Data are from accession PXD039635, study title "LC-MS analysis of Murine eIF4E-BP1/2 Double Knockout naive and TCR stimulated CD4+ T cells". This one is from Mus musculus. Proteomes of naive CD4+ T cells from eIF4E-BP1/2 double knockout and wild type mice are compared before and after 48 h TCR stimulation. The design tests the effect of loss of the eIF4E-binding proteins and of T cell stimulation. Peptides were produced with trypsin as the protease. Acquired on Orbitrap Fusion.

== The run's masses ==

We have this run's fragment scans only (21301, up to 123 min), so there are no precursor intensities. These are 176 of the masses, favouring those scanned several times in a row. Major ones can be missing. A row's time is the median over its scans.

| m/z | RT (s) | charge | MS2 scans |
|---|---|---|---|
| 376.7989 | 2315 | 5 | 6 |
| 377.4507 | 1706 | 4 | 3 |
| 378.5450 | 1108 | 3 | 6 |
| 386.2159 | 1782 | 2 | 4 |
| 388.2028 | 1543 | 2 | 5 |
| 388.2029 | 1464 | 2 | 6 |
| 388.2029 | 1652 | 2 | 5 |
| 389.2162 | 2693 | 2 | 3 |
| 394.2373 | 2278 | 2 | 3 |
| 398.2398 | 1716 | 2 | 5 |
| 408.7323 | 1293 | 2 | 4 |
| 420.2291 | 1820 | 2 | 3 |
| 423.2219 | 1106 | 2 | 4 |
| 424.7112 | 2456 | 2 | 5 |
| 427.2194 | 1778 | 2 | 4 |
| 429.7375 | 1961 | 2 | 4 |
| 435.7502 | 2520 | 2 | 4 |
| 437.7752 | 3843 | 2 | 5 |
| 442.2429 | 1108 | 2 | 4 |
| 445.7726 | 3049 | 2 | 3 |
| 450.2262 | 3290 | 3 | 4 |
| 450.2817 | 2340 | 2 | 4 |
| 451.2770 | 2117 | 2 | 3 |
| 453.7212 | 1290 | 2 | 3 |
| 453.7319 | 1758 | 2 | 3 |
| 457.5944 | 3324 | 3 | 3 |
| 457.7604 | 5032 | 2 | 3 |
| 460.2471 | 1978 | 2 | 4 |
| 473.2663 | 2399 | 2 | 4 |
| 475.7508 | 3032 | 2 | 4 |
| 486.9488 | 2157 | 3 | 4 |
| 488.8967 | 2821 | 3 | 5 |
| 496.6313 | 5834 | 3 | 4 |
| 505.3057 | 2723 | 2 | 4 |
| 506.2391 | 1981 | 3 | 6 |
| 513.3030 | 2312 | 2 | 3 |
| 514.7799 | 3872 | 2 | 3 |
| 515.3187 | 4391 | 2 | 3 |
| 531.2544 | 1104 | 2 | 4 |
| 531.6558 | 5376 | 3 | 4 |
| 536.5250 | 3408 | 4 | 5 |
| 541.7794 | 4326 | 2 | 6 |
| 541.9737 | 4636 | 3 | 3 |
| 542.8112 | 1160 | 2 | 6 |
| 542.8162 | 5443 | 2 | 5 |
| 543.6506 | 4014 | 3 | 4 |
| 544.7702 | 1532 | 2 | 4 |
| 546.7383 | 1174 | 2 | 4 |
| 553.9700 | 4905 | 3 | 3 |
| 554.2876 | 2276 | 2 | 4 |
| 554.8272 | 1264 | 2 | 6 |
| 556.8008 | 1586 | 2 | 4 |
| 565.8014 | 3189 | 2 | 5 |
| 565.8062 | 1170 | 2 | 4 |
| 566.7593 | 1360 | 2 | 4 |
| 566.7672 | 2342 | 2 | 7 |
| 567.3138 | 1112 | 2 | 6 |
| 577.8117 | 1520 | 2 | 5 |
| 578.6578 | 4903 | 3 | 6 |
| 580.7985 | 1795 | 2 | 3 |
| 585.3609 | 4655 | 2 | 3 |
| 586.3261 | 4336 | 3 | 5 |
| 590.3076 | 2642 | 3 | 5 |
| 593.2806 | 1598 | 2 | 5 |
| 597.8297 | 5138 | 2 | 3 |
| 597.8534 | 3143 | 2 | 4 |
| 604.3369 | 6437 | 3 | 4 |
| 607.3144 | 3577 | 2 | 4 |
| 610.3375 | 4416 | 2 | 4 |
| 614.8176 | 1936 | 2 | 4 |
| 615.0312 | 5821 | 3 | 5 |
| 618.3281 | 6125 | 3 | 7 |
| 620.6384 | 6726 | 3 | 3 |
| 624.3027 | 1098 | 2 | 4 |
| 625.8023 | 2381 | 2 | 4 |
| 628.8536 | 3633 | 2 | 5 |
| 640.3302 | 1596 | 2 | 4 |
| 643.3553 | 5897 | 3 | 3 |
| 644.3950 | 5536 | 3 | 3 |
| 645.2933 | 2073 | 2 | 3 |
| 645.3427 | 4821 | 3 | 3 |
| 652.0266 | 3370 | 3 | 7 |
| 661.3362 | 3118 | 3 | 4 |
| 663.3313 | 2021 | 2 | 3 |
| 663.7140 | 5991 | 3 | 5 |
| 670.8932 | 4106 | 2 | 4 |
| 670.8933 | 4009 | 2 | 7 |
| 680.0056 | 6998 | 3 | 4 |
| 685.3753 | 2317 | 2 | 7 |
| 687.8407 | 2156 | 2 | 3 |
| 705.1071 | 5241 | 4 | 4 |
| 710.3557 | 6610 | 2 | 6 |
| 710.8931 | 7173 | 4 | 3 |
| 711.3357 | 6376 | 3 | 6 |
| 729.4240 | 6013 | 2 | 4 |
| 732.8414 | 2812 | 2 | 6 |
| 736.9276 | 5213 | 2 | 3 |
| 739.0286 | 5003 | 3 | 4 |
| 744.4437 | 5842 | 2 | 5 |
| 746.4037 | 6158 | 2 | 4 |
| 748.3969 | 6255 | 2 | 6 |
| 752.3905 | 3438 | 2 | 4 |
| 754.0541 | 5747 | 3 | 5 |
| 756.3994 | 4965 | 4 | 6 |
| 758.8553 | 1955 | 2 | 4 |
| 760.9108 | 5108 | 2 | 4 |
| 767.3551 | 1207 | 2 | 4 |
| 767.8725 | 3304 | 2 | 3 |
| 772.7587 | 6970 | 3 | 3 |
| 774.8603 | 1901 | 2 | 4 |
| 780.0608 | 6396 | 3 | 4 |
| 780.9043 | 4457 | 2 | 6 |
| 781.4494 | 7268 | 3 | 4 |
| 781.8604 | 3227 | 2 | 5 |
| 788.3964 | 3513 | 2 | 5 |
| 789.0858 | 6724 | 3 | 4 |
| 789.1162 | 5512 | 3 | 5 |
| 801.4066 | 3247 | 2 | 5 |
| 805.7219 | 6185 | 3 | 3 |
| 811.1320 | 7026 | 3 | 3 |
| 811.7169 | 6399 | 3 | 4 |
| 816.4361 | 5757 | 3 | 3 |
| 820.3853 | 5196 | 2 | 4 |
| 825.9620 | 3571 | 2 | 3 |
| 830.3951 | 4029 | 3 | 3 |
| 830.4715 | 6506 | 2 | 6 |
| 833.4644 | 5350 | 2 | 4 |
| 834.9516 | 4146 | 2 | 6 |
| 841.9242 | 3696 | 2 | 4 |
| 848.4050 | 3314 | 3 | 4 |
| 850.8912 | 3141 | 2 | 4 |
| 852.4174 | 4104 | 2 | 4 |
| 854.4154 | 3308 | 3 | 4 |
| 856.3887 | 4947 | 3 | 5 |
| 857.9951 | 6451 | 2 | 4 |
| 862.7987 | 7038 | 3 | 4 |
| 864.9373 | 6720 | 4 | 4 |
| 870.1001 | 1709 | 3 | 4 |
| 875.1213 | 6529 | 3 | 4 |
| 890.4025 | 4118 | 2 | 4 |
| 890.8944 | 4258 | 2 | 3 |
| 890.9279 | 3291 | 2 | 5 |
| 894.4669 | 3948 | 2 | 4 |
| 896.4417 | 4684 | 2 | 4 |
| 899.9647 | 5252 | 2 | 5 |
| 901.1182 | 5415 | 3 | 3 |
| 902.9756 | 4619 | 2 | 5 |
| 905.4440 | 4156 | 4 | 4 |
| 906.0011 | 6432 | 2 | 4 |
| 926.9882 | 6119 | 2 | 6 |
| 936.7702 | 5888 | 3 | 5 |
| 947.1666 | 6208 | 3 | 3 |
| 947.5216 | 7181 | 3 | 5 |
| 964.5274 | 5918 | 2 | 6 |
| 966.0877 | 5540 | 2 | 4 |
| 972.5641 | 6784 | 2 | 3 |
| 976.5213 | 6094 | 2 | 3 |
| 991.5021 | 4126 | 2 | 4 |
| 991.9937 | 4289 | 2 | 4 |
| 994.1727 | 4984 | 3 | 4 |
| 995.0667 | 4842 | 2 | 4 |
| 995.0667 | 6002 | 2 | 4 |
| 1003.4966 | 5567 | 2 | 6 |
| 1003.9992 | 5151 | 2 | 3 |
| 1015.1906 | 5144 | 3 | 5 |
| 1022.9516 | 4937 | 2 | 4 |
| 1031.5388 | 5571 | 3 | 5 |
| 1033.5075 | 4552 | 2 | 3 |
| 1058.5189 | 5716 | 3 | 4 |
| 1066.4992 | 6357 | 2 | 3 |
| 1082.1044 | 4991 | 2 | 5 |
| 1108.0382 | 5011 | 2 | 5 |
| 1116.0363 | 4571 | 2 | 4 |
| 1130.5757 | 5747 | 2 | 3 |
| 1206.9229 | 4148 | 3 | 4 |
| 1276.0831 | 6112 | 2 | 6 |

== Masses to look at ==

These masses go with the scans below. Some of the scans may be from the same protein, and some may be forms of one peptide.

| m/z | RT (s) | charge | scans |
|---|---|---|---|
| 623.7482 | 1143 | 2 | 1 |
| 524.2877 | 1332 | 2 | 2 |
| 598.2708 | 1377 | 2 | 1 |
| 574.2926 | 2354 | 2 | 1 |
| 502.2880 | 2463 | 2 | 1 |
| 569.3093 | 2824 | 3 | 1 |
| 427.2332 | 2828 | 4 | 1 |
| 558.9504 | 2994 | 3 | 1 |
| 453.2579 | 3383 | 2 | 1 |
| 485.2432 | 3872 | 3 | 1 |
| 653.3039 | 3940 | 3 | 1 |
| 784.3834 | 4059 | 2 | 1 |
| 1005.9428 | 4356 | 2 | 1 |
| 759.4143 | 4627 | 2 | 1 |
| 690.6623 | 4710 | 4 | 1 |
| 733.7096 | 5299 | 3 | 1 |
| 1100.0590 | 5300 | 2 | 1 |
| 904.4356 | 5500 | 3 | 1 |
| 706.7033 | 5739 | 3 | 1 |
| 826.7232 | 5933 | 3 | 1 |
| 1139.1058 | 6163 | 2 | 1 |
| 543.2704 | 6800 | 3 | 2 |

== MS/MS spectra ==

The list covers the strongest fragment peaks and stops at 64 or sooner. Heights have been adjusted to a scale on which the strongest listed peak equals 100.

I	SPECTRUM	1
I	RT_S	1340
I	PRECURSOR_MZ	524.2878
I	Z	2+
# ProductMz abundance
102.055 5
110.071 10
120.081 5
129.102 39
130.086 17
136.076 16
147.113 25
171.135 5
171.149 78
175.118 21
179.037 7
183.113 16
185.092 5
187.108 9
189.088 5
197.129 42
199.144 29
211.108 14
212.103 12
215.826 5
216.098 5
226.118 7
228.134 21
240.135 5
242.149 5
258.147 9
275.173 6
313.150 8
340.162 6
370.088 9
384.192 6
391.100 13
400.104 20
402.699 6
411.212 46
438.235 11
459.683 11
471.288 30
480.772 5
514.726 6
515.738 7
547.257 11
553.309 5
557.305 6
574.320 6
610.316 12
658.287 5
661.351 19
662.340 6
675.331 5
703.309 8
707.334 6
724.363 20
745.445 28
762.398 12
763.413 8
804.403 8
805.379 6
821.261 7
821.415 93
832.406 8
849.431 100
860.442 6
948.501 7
Plausible peptides:
1) VVSTSGEQLK, firm, 98%
Protein: DNA-binding protein Ikaros (Ikzf1, Q03267)
Peak assignments: 102.055: imm. E | 129.102: y(1)-H2O | 130.086: y(1)-NH3 | 147.113: y(1) | 171.149: a(2) | 199.144: b(2) | 574.320: y(5) | 661.351: y(6) | 762.398: y(7) | 832.406: y(8)-NH3 | 849.431: y(8) | 948.501: y(9)

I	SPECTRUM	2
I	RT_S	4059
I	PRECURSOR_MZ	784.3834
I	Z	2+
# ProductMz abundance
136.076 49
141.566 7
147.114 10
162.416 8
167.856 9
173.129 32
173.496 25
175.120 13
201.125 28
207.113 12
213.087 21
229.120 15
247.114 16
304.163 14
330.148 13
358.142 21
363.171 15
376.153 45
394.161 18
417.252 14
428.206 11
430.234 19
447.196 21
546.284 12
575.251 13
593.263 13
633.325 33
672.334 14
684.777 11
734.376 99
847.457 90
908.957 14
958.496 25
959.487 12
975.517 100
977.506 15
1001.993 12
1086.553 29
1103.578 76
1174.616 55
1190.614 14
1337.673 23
Plausible peptides:
1) ETYAQQLTSEIER, firm, 99%
Protein: GTPase IMAP family member 9 (Gimap9, G3X987)
Peak assignments: 136.076: imm. Y | 175.120: y(1) | 213.087: b(2)-H2O | 304.163: y(2) | 363.171: internal-YAQ | 376.153: b(3)-H2O | 394.161: b(3) | 417.252: y(3) | 430.234: internal-QLTS | 447.196: b(4)-H2O | 546.284: y(4) | 575.251: b(5)-H2O | 593.263: b(5) | 633.325: y(5) | 734.376: y(6) | 847.457: y(7) | 958.496: y(8)-NH3 | 975.517: y(8) | 1086.553: y(9)-NH3 | 1103.578: y(9) | 1174.616: y(10) | 1337.673: y(11)

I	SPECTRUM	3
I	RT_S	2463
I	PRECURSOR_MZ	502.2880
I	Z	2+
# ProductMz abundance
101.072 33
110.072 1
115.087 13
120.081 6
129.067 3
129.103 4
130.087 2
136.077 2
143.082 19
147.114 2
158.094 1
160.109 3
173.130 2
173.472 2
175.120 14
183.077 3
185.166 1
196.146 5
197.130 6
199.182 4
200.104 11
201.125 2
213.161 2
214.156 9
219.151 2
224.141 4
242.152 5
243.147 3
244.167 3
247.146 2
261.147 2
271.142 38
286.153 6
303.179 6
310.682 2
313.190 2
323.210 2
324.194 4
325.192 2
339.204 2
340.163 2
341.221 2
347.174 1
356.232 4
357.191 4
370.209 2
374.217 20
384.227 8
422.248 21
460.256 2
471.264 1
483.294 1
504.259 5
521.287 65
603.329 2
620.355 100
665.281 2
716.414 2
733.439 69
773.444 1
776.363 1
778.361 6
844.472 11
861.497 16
Plausible peptides:
1) AAQIVFAQR, firm, 99%
Protein: GTPase IMAP family member 9 (Gimap9, G3X987)
Peak assignments: 101.072: imm. Q | 115.087: a(2) | 120.081: imm. F | 143.082: b(2) | 158.094: y(1)-NH3 | 175.120: y(1) | 185.166: internal-IV-CO | 200.104: internal-AQ | 213.161: internal-IV | 214.156: internal-QI-CO | 219.151: internal-VF-CO | 242.152: internal-QI | 243.147: a(3) | 247.146: internal-VF | 261.147: y(4)^2 | 271.142: b(3) | 286.153: y(2)-NH3 | 303.179: y(2) | 310.682: y(5)^2 | 313.190: internal-AQI | 341.221: internal-QIV | 347.174: internal-FAQ | 356.232: a(4) | 357.191: y(3)-NH3 | 374.217: y(3) | 384.227: b(4) | 483.294: b(5) | 504.259: y(4)-NH3 | 521.287: y(4) | 603.329: y(5)-NH3 | 620.355: y(5) | 716.414: y(6)-NH3 | 733.439: y(6) | 844.472: y(7)-NH3 | 861.497: y(7)

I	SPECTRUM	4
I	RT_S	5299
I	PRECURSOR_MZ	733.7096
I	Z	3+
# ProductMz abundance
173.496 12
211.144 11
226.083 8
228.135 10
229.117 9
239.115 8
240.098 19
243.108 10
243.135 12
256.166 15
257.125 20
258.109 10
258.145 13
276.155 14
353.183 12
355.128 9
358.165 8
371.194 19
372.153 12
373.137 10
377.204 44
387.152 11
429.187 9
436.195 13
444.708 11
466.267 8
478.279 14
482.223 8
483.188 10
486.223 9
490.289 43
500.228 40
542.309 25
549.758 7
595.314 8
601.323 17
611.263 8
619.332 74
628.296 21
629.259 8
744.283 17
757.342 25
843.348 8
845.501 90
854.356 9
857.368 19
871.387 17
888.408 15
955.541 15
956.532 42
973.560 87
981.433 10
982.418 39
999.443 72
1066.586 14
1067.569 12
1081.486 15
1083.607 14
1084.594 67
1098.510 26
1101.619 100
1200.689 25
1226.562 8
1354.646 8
Plausible peptides:
1) AALDEQENQVQQLIELTEK, firm, 99%
Protein: GTPase IMAP family member 9 (Gimap9, G3X987)
Peak assignments: 228.135: internal-QV | 229.117: internal-LD | 240.098: internal-EQ-H2O | 243.108: internal-NQ | 243.135: internal-IE | 256.166: b(3) | 257.125: internal-QQ | 258.109: internal-EQ | 258.145: y(2)-H2O | 276.155: y(2) | 353.183: b(4)-H2O | 355.128: internal-DEQ-H2O | 358.165: internal-LDE | 371.194: b(4) | 372.153: internal-QEN | 373.137: internal-DEQ | 377.204: y(3) | 387.152: internal-EQE | 478.279: y(8)-H2O^2 | 482.223: b(5)-H2O | 486.223: internal-LDEQ | 490.289: y(4) | 542.309: y(9)-H2O^2 | 601.323: y(5)-H2O | 619.332: y(5) | 628.296: b(6) | 757.342: b(7) | 845.501: y(7) | 854.356: b(8)-NH3 | 871.387: b(8) | 955.541: y(8)-H2O | 956.532: y(8)-NH3 | 973.560: y(8) | 981.433: b(9)-H2O | 982.418: b(9)-NH3 | 999.443: b(9) | 1081.486: b(10)-NH3 | 1083.607: y(9)-H2O | 1084.594: y(9)-NH3 | 1098.510: b(10) | 1101.619: y(9) | 1200.689: y(10) | 1226.562: b(11)

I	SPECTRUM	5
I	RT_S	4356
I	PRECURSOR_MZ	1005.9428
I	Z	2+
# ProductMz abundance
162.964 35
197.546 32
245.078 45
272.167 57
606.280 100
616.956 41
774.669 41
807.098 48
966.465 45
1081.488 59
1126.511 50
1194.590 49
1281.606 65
Plausible peptides:
1) EDLEDQSLDNFVSDAGEK, good, 90%
Protein: GTPase IMAP family member 9 (Gimap9, G3X987)
Peak assignments: 245.078: b(2) | 606.280: y(6) | 966.465: y(9) | 1081.488: y(10) | 1281.606: y(12)

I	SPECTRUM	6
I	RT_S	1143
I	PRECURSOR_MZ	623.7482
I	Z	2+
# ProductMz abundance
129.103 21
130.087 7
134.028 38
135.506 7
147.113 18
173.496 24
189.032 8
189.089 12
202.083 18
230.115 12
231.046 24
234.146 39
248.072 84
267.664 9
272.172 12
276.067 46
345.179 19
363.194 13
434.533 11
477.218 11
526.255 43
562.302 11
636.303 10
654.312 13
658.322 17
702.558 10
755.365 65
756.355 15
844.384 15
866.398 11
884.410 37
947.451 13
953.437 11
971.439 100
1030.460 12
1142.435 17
Plausible peptides:
1) NC(cm)SETQYESK, firm, 99%
Protein: 14-3-3 protein gamma (Ywhag, P61982)
Peak assignments: 129.103: y(1)-H2O | 130.087: y(1)-NH3 | 147.113: y(1) | 230.115: internal-TQ | 234.146: y(2) | 248.072: a(2) | 276.067: b(2) | 345.179: y(3)-H2O | 363.194: y(3) | 477.218: y(8)-H2O^2 | 526.255: y(4) | 636.303: y(5)-H2O | 654.312: y(5) | 755.365: y(6) | 866.398: y(7)-H2O | 884.410: y(7) | 953.437: y(8)-H2O | 971.439: y(8)

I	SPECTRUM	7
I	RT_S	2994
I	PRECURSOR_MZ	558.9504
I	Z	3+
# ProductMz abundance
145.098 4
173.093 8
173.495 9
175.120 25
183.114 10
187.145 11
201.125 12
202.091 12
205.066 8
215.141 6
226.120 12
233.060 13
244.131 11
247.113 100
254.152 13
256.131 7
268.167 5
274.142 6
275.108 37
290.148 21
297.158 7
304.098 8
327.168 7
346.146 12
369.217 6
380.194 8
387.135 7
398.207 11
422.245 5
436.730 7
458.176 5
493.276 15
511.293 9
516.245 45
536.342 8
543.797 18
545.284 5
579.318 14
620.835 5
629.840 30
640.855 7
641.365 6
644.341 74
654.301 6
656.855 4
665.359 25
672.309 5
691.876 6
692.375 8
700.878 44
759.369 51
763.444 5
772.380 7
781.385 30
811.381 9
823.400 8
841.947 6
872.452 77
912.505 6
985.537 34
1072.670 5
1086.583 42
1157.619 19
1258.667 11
Plausible peptides:
1) LC(cm)AATATILDKPEDR, firm, 99%
Protein: D-dopachrome decarboxylase (Ddt, O35215)
Peak assignments: 145.098: internal-AT-CO | 173.093: internal-AT | 175.120: y(1) | 187.145: internal-TI-CO | 205.066: internal-C(cm)A-CO | 215.141: internal-TI | 233.060: internal-C(cm)A | 244.131: internal-DK | 247.113: a(2) | 256.131: internal-TAT-H2O | 274.142: internal-TAT | 275.108: b(2) | 290.148: y(2) | 304.098: internal-C(cm)AA | 346.146: b(3) | 436.730: y(7)^2 | 493.276: y(8)^2 | 516.245: y(4) | 543.797: y(9)^2 | 579.318: y(10)^2 | 620.835: y(11)-H2O^2 | 629.840: y(11)^2 | 644.341: y(5) | 665.359: y(12)^2 | 672.309: b(7)-H2O | 691.876: y(13)-H2O^2 | 692.375: y(13)-H2O^2 isotope | 700.878: y(13)^2 | 759.369: y(6) | 772.380: y(14)-H2O^2 | 781.385: y(14)^2 | 872.452: y(7) | 985.537: y(8) | 1086.583: y(9) | 1157.619: y(10) | 1258.667: y(11)

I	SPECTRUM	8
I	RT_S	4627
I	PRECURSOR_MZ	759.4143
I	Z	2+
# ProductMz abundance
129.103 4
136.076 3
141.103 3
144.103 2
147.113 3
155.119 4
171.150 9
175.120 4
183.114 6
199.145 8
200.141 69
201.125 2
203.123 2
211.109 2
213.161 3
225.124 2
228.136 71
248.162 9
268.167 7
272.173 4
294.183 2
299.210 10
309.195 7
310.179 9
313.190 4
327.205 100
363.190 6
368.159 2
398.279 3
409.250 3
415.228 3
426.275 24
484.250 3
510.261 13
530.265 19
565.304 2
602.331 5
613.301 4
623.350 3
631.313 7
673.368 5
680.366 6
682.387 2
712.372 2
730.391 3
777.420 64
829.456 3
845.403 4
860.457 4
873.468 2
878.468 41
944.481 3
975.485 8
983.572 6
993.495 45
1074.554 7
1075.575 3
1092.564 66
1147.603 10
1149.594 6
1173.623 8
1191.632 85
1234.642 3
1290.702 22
Plausible peptides:
1) NLVVVDTPGLFDTK, firm, 99%
Protein: GTPase IMAP family member 9 (Gimap9, G3X987)
Peak assignments: 129.103: y(1)-H2O | 147.113: y(1) | 171.150: internal-VV-CO | 199.145: internal-VV | 200.141: a(2) | 211.109: b(2)-NH3 | 213.161: internal-LV | 228.136: b(2) | 248.162: y(2) | 268.167: internal-PGL | 299.210: a(3) | 309.195: b(3)-H2O | 310.179: b(3)-NH3 | 327.205: b(3) | 363.190: y(3) | 398.279: a(4) | 409.250: b(4)-NH3 | 426.275: b(4) | 510.261: y(4) | 530.265: internal-PGLFD | 623.350: y(5) | 631.313: internal-PGLFDT | 680.366: y(6) | 777.420: y(7) | 860.457: y(8)-H2O | 878.468: y(8) | 975.485: y(9)-H2O | 993.495: y(9) | 1074.554: y(10)-H2O | 1092.564: y(10) | 1173.623: y(11)-H2O | 1191.632: y(11) | 1290.702: y(12)

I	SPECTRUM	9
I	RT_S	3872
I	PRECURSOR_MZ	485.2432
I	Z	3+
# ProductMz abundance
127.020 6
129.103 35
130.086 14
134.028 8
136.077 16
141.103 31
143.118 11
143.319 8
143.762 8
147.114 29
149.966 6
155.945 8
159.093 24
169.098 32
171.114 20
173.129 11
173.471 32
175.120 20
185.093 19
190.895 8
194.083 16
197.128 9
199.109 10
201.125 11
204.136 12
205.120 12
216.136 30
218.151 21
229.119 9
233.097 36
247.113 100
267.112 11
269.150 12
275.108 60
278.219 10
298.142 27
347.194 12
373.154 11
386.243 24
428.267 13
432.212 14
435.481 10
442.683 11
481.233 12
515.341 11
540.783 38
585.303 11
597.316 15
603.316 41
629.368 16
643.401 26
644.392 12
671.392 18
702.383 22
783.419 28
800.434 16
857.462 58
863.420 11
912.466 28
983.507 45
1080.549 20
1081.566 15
Plausible peptides:
1) LC(cm)VPAEWIHEAK, firm, 99%
Protein: Nuclear pore complex protein Nup98-Nup96 (Nup98, Q6PFD9)
Peak assignments: 129.103: y(1)-H2O | 130.086: y(1)-NH3 | 147.114: y(1) | 159.093: imm. W | 201.125: y(2)-NH3 | 218.151: y(2) | 247.113: a(2) | 275.108: b(2) | 298.142: internal-PAE | 347.194: y(3) | 540.783: y(9)^2 | 783.419: y(6) | 912.466: y(7) | 983.507: y(8) | 1080.549: y(9)

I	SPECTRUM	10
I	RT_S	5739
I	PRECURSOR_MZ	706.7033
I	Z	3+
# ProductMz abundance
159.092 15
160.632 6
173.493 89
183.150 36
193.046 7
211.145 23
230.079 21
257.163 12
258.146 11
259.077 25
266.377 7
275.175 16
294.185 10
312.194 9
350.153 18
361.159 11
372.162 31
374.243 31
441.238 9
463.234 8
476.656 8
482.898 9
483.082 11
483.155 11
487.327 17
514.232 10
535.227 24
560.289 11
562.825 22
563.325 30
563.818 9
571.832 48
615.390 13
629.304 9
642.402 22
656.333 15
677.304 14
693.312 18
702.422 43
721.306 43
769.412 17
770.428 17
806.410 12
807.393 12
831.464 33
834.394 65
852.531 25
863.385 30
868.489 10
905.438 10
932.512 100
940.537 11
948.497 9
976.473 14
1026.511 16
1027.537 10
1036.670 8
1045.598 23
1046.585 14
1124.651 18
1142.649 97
Plausible peptides:
1) AAPC(cm)IYWLPLTESQIVQK, firm, 99%
Protein: Apoptotic chromatin condensation inducer in the nucleus (Acin1, Q9JIX8)
Peak assignments: 159.092: imm. W | 183.150: internal-LP-CO | 211.145: internal-LP | 257.163: y(2)-H2O | 258.146: y(2)-NH3 | 259.077: internal-PC(cm) | 275.175: y(2) | 294.185: internal-PLT-H2O | 312.194: internal-PLT | 350.153: internal-YW | 372.162: internal-PC(cm)I | 374.243: y(3) | 441.238: internal-PLTE | 487.327: y(4) | 514.232: b(5) | 535.227: internal-PC(cm)IY | 560.289: internal-YWLP | 562.825: y(10)-H2O^2 | 563.325: y(10)-NH3^2 | 571.832: y(10)^2 | 615.390: y(5) | 656.333: internal-PLTESQ | 677.304: b(6) | 702.422: y(6) | 721.306: internal-PC(cm)IYW | 831.464: y(7) | 834.394: internal-PC(cm)IYWL | 863.385: b(7) | 932.512: y(8) | 976.473: b(8) | 1045.598: y(9) | 1124.651: y(10)-H2O | 1142.649: y(10)

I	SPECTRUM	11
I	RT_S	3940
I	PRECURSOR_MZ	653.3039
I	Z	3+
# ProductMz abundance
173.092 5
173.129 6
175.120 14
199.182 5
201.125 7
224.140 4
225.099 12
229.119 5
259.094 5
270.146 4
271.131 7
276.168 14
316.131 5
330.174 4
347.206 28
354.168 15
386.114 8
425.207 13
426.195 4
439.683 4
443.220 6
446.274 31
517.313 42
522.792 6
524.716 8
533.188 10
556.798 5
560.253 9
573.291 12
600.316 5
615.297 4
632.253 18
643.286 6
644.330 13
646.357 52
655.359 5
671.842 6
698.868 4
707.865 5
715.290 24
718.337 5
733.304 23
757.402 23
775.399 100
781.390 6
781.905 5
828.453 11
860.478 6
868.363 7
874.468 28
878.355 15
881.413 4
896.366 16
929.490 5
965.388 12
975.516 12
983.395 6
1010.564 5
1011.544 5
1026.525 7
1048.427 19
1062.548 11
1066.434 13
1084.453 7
Plausible peptides:
1) SHC(cm)FVTYSTVEEAVATR, firm, 99%
Protein: Apoptotic chromatin condensation inducer in the nucleus (Acin1, Q9JIX8)
Peak assignments: 173.092: internal-AT | 173.129: internal-VT-CO | 175.120: y(1) | 201.125: internal-VT | 225.099: b(2) | 229.119: internal-VE | 259.094: internal-EE | 276.168: y(2) | 347.206: y(3) | 386.114: b(3) | 439.683: b(7)-H2O^2 | 446.274: y(4) | 517.313: y(5) | 533.188: b(4) | 632.253: b(5) | 646.357: y(6) | 715.290: b(6)-H2O | 733.304: b(6) | 775.399: y(7) | 874.468: y(8) | 878.355: b(7)-H2O | 896.366: b(7) | 965.388: b(8)-H2O | 975.516: y(9) | 983.395: b(8) | 1062.548: y(10) | 1066.434: b(9)-H2O | 1084.453: b(9)

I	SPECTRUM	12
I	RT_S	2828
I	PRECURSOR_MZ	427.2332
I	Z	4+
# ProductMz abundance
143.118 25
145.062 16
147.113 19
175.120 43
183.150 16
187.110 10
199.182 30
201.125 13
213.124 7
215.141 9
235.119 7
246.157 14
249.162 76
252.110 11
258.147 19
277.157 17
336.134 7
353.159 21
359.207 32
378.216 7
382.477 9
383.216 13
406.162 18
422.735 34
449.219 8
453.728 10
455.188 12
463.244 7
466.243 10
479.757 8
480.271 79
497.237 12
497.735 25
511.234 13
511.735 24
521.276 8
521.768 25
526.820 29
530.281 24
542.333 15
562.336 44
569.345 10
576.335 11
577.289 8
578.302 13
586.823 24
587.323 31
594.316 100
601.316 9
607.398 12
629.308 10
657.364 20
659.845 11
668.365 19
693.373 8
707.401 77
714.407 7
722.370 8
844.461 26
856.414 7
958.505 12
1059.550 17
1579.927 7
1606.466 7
Plausible peptides:
1) SGLIYLTNHINPHAR, firm, 99%
Protein: DNA-binding protein Ikaros (Ikzf1, Q03267)
Peak assignments: 145.062: b(2) | 175.120: y(1) | 215.141: internal-LT | 235.119: internal-PH | 246.157: y(2) | 249.162: internal-IY-CO | 252.110: internal-NH | 258.147: b(3) | 277.157: internal-IY | 353.159: internal-TNH | 383.216: y(3) | 422.735: y(7)^2 | 463.244: y(4)-NH3 | 466.243: internal-LTNH | 479.757: y(8)^2 | 480.271: y(4) | 521.276: y(9)-H2O^2 | 521.768: y(9)-NH3^2 | 530.281: y(9)^2 | 577.289: y(5)-NH3 | 578.302: y(10)-NH3^2 | 586.823: y(10)^2 | 587.323: y(10)^2 isotope | 594.316: y(5) | 659.845: y(11)-NH3^2 | 668.365: y(11)^2 | 707.401: y(6) | 722.370: b(13)-NH3^2 | 844.461: y(7) | 958.505: y(8) | 1059.550: y(9)

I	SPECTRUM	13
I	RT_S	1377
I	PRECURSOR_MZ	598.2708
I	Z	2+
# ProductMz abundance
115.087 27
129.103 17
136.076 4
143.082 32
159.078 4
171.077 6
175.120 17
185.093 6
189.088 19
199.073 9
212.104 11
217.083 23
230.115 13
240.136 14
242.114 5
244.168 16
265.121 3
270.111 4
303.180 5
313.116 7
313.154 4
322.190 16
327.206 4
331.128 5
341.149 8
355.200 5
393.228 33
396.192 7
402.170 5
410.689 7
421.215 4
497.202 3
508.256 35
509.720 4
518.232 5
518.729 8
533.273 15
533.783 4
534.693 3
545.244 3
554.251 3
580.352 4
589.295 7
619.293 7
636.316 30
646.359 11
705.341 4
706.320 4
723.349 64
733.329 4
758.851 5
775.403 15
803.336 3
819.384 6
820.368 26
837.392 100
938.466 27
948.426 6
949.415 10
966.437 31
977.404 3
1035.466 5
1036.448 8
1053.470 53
Plausible peptides:
1) AASENSQDAFR, firm, 99%
Protein: DNA-binding protein Ikaros (Ikzf1, Q03267)
Peak assignments: 115.087: a(2) | 143.082: b(2) | 159.078: internal-AS | 175.120: y(1) | 189.088: internal-SE-CO | 199.073: internal-SE-H2O | 212.104: b(3)-H2O | 217.083: internal-SE | 230.115: b(3) | 313.116: internal-SEN-H2O | 322.190: y(2) | 331.128: internal-SEN | 341.149: b(4)-H2O | 393.228: y(3) | 410.689: y(7)-NH3^2 | 508.256: y(4) | 518.232: y(9)-H2O^2 | 518.729: y(9)-NH3^2 | 619.293: y(5)-NH3 | 636.316: y(5) | 705.341: y(6)-H2O | 706.320: y(6)-NH3 | 723.349: y(6) | 819.384: y(7)-H2O | 820.368: y(7)-NH3 | 837.392: y(7) | 948.426: y(8)-H2O | 949.415: y(8)-NH3 | 966.437: y(8) | 1035.466: y(9)-H2O | 1036.448: y(9)-NH3 | 1053.470: y(9)
Likely also present: EKYEITEQR (2+, m/z 598.30): 303.180: y(2) | 421.215: b(3) | 533.273: y(4) | 646.359: y(5) | 775.403: y(6) | 938.466: y(7)

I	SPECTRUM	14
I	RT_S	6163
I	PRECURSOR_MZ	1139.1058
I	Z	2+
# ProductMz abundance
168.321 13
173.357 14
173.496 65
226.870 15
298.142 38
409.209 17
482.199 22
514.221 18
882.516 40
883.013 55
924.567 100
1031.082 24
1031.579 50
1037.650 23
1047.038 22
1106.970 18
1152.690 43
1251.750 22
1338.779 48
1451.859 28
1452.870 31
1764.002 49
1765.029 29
Plausible peptides:
1) SEPEAPGSALSVDLPGLLGQLAR, good, 90%
Protein: Extended synaptotagmin-2 (Esyt2, Q3TZZ7)
Peak assignments: 298.142: internal-PEA | 514.221: b(5) | 882.516: y(18)^2 | 883.013: y(18)^2 isotope | 924.567: y(9) | 1031.082: y(21)^2 | 1031.579: y(21)^2 isotope | 1037.650: y(10) | 1152.690: y(11) | 1251.750: y(12) | 1338.779: y(13) | 1451.859: y(14) | 1452.870: y(14) isotope | 1764.002: y(18)

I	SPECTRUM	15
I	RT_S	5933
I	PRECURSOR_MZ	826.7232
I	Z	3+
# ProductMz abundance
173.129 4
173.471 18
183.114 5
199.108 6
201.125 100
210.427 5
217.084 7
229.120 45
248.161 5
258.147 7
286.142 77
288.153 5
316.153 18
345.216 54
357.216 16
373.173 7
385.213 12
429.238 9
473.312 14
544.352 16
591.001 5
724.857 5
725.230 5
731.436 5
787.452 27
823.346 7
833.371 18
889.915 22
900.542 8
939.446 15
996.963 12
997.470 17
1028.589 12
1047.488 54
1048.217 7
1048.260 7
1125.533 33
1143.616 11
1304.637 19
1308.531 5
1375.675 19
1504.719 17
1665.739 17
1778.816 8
Plausible peptides:
1) DLGVTDVLC(cm)EAC(cm)DQLGWAKPTK, firm, 99%
Protein: Probable ATP-dependent RNA helicase DDX47 (Ddx47, Q9CWX9)
Peak assignments: 199.108: internal-PT | 201.125: a(2) | 217.084: internal-TD | 229.120: b(2) | 248.161: y(2) | 258.147: a(3) | 286.142: b(3) | 316.153: internal-VTD | 345.216: y(3) | 357.216: a(4) | 373.173: internal-GVTD | 385.213: b(4) | 429.238: internal-TDVL | 473.312: y(4) | 544.352: y(5) | 787.452: y(7) | 833.371: y(14)^2 | 889.915: y(15)^2 | 900.542: y(8) | 939.446: y(16)^2 | 996.963: y(17)^2 | 997.470: y(17)^2 isotope | 1028.589: y(9) | 1047.488: y(18)^2 | 1125.533: y(20)^2 | 1143.616: y(10) | 1304.637: y(11) | 1375.675: y(12) | 1504.719: y(13) | 1665.739: y(14) | 1778.816: y(15)

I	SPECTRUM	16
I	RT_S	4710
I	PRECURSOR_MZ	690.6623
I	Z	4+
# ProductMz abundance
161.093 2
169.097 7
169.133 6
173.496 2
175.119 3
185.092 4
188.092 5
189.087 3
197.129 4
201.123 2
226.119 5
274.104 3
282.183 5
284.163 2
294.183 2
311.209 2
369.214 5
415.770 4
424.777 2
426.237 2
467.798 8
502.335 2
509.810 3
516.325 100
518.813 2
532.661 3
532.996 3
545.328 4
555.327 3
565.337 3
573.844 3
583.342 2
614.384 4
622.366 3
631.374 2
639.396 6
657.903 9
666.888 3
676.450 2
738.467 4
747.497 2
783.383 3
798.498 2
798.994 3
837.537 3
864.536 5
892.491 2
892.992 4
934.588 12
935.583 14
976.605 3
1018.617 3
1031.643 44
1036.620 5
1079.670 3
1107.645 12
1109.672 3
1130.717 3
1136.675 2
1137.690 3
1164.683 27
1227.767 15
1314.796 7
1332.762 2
Plausible peptides:
1) TSPLRPLVATAGPALSPVPPVVHLTLR, firm, 99%
Protein: Apoptosis regulator Bcl-2 (Bcl2, P10417)
Peak assignments: 161.093: a(2) | 169.097: internal-PA | 169.133: internal-PV-CO | 175.119: y(1) | 185.092: internal-SP | 189.087: b(2) | 197.129: internal-PV | 201.123: internal-LS | 226.119: internal-AGP | 282.183: internal-PAL | 284.163: internal-SPV | 294.183: internal-PVP | 369.214: internal-PALS | 467.798: y(8)^2 | 502.335: y(4) | 509.810: b(10)-H2O^2 | 516.325: y(9)^2 | 518.813: b(10)^2 | 532.661: y(15)^3 | 532.996: y(15)^3 isotope | 545.328: b(11)-H2O^2 | 555.327: b(5) | 565.337: internal-PALSPV | 573.844: b(12)-H2O^2 | 614.384: y(11)^2 | 622.366: y(5)-NH3 | 631.374: b(13)^2 | 639.396: y(5) | 657.903: y(12)^2 | 666.888: b(14)^2 | 676.450: internal-PLRPLV | 738.467: y(6) | 798.498: y(15)^2 | 798.994: y(15)^2 isotope | 837.537: y(7) | 864.536: b(8) | 934.588: y(8) | 935.583: b(9) | 1018.617: b(10)-H2O | 1031.643: y(9) | 1036.620: b(10) | 1079.670: a(11) | 1107.645: b(11) | 1130.717: y(10) | 1164.683: b(12) | 1227.767: y(11) | 1314.796: y(12) | 1332.762: b(14)

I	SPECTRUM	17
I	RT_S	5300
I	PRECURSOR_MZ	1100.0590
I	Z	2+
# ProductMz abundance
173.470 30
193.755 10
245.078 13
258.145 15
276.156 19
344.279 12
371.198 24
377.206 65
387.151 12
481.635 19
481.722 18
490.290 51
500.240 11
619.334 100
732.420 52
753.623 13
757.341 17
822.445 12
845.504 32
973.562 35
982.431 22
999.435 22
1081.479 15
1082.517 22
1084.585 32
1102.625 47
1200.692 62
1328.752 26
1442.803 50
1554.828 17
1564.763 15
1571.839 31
Same neutral mass as scan 4, in a different charge state and at about the same time. Shared peaks include that scan's b(9), y(2), y(3), y(4), y(5), y(7), y(8) and y(10).
Plausible peptides:
1) AALDEQENQVQQLIELTEK, firm, 99%
Protein: GTPase IMAP family member 9 (Gimap9, G3X987)
Peak assignments: 245.078: internal-DE | 258.145: y(2)-H2O | 276.156: y(2) | 371.198: b(4) | 377.206: y(3) | 387.151: internal-EQE | 490.290: y(4) | 500.240: b(5) | 619.334: y(5) | 732.420: y(6) | 757.341: b(7) | 845.504: y(7) | 973.562: y(8) | 999.435: b(9) | 1081.479: b(10)-NH3 | 1084.585: y(9)-NH3 | 1200.692: y(10) | 1328.752: y(11) | 1442.803: y(12) | 1571.839: y(13)

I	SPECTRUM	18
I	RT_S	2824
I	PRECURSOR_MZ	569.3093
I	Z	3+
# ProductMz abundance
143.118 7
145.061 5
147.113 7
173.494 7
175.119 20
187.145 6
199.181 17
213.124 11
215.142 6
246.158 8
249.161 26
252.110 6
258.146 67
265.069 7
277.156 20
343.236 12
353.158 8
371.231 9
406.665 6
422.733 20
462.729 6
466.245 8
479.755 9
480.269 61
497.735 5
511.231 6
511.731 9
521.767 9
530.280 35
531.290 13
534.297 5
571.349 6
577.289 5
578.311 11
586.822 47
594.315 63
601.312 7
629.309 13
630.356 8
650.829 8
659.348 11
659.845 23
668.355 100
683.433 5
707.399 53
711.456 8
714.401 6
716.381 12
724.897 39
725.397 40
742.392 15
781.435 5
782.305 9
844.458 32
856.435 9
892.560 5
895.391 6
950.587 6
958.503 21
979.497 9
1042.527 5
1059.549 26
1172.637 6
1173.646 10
The same neutral mass as scan 12, in a different charge state and at about the same time. Shared peaks include scan 12's y(7), y(7)^2, y(8), y(8)^2, y(9), y(9)^2, y(10)^2 and y(11)^2.
Plausible peptides:
1) SGLIYLTNHINPHAR, firm, 99%
Protein: DNA-binding protein Ikaros (Ikzf1, Q03267)
Peak assignments: 145.061: b(2) | 175.119: y(1) | 187.145: internal-LT-CO | 215.142: internal-LT | 246.158: y(2) | 249.161: internal-IY-CO | 252.110: internal-NH | 258.146: b(3) | 277.156: internal-IY | 343.236: a(4) | 353.158: internal-TNH | 371.231: b(4) | 422.733: y(7)^2 | 466.245: internal-LTNH | 479.755: y(8)^2 | 480.269: y(4) | 521.767: y(9)-NH3^2 | 530.280: y(9)^2 | 534.297: b(5) | 577.289: y(5)-NH3 | 578.311: y(10)-NH3^2 | 586.822: y(10)^2 | 594.315: y(5) | 659.348: y(11)-H2O^2 | 659.845: y(11)-NH3^2 | 668.355: y(11)^2 | 707.399: y(6) | 716.381: y(12)-NH3^2 | 724.897: y(12)^2 | 725.397: y(12)^2 isotope | 781.435: y(13)^2 | 844.458: y(7) | 958.503: y(8) | 1042.527: y(9)-NH3 | 1059.549: y(9) | 1172.637: y(10)

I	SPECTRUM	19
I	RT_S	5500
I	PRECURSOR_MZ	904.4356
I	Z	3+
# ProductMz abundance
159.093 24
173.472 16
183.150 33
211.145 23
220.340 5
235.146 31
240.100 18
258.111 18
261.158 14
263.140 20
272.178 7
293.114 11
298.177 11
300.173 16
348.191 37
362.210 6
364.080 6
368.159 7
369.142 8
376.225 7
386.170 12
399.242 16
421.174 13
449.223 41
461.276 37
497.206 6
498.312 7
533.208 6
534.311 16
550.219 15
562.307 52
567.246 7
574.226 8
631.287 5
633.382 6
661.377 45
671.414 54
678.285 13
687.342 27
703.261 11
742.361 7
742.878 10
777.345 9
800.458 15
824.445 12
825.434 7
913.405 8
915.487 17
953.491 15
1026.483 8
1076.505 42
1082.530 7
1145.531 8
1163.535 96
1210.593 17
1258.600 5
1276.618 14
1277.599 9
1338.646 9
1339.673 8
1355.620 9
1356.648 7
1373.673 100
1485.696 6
Plausible peptides:
1) YVWLVYEQEQPLSC(cm)DEPILSNK, firm, 99%
Protein: Phosphatidylethanolamine-binding protein 1 (Pebp1, P70296)
Peak assignments: 159.093: imm. W | 183.150: internal-PL-CO | 211.145: internal-PL | 235.146: a(2) | 240.100: internal-EQ-H2O | 258.111: internal-EQ | 261.158: y(2) | 263.140: b(2) | 272.178: internal-WL-CO | 293.114: internal-YE | 298.177: internal-PLS | 300.173: internal-WL | 348.191: y(3) | 368.159: internal-QEQ-H2O | 376.225: internal-LVY | 386.170: internal-QEQ | 399.242: internal-VWL | 421.174: internal-YEQ | 449.223: b(3) | 461.276: y(4) | 498.312: internal-VWLV | 534.311: a(4) | 550.219: internal-YEQE | 562.307: b(4) | 574.226: internal-PLSC(cm)D | 633.382: a(5) | 661.377: b(5) | 671.414: y(6) | 687.342: y(12)^2 | 742.361: y(13)-H2O^2 | 800.458: y(7) | 824.445: b(6) | 915.487: y(8) | 953.491: b(7) | 1076.505: y(9) | 1145.531: y(10)-H2O | 1163.535: y(10) | 1210.593: b(9) | 1258.600: y(11)-H2O | 1276.618: y(11) | 1338.646: b(10) | 1356.648: y(12)-NH3 | 1373.673: y(12)

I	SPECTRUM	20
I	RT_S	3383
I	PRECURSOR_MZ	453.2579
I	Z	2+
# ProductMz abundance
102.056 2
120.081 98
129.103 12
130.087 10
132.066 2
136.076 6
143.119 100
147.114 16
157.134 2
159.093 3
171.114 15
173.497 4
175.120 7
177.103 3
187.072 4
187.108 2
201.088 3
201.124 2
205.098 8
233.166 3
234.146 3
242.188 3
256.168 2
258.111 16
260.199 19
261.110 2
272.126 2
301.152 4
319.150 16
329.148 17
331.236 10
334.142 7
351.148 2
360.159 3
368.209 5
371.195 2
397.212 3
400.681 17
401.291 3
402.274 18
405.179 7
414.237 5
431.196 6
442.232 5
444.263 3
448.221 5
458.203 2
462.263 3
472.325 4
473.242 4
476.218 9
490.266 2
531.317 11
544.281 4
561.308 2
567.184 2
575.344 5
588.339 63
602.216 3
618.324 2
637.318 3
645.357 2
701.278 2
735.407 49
Plausible peptides:
1) GLFGEAALK, firm, 99%
Protein: GTPase IMAP family member 9 (Gimap9, G3X987)
Peak assignments: 102.056: imm. E | 120.081: imm. F | 129.103: y(1)-H2O | 130.087: y(1)-NH3 | 143.119: a(2) | 147.114: y(1) | 171.114: b(2) | 177.103: internal-FG-CO | 187.072: internal-GE | 201.088: internal-EA | 205.098: internal-FG | 242.188: y(2)-H2O | 256.168: internal-AAL | 258.111: internal-GEA | 260.199: y(2) | 272.126: internal-EAA | 329.148: internal-GEAA | 331.236: y(3) | 334.142: internal-FGE | 368.209: y(7)^2 | 402.274: y(4) | 405.179: internal-FGEA | 531.317: y(5) | 588.339: y(6) | 735.407: y(7)

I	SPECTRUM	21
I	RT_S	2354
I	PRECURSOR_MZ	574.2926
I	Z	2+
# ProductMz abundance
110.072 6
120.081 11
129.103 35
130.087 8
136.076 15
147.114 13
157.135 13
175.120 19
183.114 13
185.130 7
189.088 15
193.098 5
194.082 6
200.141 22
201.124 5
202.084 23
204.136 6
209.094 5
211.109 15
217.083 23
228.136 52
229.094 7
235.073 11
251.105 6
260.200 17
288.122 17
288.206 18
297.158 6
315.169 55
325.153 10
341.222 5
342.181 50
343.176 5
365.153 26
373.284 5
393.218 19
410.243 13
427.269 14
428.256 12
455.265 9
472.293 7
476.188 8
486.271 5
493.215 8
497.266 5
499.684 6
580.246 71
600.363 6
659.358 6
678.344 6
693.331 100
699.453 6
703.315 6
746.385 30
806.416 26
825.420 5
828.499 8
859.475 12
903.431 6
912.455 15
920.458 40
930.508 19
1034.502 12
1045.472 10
Plausible peptides:
1) LNNIISQC(cm)GK, firm, 99%
Protein: GTPase IMAP family member 9 (Gimap9, G3X987)
Peak assignments: 129.103: y(1)-H2O | 130.087: y(1)-NH3 | 147.114: y(1) | 183.114: internal-IS-H2O | 200.141: a(2) | 201.124: internal-IS | 204.136: y(2) | 211.109: b(2)-NH3 | 228.136: b(2) | 229.094: internal-NN | 325.153: b(3)-NH3 | 341.222: internal-NII | 342.181: b(3) | 365.153: y(3) | 427.269: a(4) | 428.256: internal-NIIS | 455.265: b(4) | 476.188: y(4)-NH3 | 493.215: y(4) | 580.246: y(5) | 693.331: y(6) | 806.416: y(7) | 903.431: y(8)-NH3 | 920.458: y(8) | 1034.502: y(9)

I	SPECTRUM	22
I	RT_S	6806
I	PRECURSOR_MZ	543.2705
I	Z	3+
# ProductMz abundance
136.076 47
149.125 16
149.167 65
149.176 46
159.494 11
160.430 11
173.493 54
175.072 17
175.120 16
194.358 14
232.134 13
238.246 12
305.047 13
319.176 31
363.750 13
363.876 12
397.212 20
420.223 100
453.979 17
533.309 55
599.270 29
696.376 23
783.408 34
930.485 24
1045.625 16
Plausible peptides:
1) DSPVEAVFSYLTGSR, firm, 99%
Protein: Nuclear pore complex protein Nup98-Nup96 (Nup98, Q6PFD9)
Peak assignments: 136.076: imm. Y | 175.072: a(2) | 175.120: y(1) | 319.176: y(3) | 397.212: internal-PVEA | 420.223: y(4) | 533.309: y(5) | 599.270: b(6) | 696.376: y(6) | 783.408: y(7) | 930.485: y(8)

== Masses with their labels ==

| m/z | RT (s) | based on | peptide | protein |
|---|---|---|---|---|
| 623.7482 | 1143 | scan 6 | NC(cm)SETQYESK | Ywhag |
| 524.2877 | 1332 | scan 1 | VVSTSGEQLK | Ikzf1 |
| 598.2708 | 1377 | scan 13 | AASENSQDAFR | Ikzf1 |
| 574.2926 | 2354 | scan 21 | LNNIISQC(cm)GK | Gimap9 |
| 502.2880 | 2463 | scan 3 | AAQIVFAQR | Gimap9 |
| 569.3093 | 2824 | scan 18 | SGLIYLTNHINPHAR | Ikzf1 |
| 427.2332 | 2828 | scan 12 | SGLIYLTNHINPHAR | Ikzf1 |
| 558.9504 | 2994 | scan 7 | LC(cm)AATATILDKPEDR | Ddt |
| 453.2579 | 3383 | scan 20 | GLFGEAALK | Gimap9 |
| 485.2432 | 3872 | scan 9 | LC(cm)VPAEWIHEAK | Nup98 |
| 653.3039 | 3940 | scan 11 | SHC(cm)FVTYSTVEEAVATR | Acin1 |
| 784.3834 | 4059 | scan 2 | ETYAQQLTSEIER | Gimap9 |
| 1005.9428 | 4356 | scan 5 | EDLEDQSLDNFVSDAGEK | Gimap9 |
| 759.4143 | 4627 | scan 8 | NLVVVDTPGLFDTK | Gimap9 |
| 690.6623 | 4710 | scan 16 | TSPLRPLVATAGPALSPVPPVVHLTLR | Bcl2 |
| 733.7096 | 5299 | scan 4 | AALDEQENQVQQLIELTEK | Gimap9 |
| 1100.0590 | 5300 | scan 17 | AALDEQENQVQQLIELTEK | Gimap9 |
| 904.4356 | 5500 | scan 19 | YVWLVYEQEQPLSC(cm)DEPILSNK | Pebp1 |
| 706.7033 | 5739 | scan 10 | AAPC(cm)IYWLPLTESQIVQK | Acin1 |
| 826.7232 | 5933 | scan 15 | DLGVTDVLC(cm)EAC(cm)DQLGWAKPTK | Ddx47 |
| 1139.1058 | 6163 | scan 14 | SEPEAPGSALSVDLPGLLGQLAR | Esyt2 |
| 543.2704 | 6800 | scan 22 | DSPVEAVFSYLTGSR | Nup98 |

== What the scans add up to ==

- Scans 1, 12, 13 and 18: 3 peptides of DNA-binding protein Ikaros (Ikzf1, Q03267). These scans cover residues 404-418 and 435-455 of its 517 residues.
- Scans 2, 3, 4, 5, 8, 17, 20 and 21: 7 peptides of GTPase IMAP family member 9 (Gimap9, G3X987). These scans cover residues 58-71, 117-125, 135-162, 171-189, 220-232 and 246-254 of its 291 residues.
- Scans 9 and 22: 2 peptides of Nuclear pore complex protein Nup98-Nup96 (Nup98, Q6PFD9). These scans cover residues 1327-1341 and 1608-1619 of its 1816 residues.
- Scans 10 and 11: 2 peptides of Apoptotic chromatin condensation inducer in the nucleus (Acin1, Q9JIX8). These scans cover residues 1049-1065 and 1219-1236 of its 1338 residues.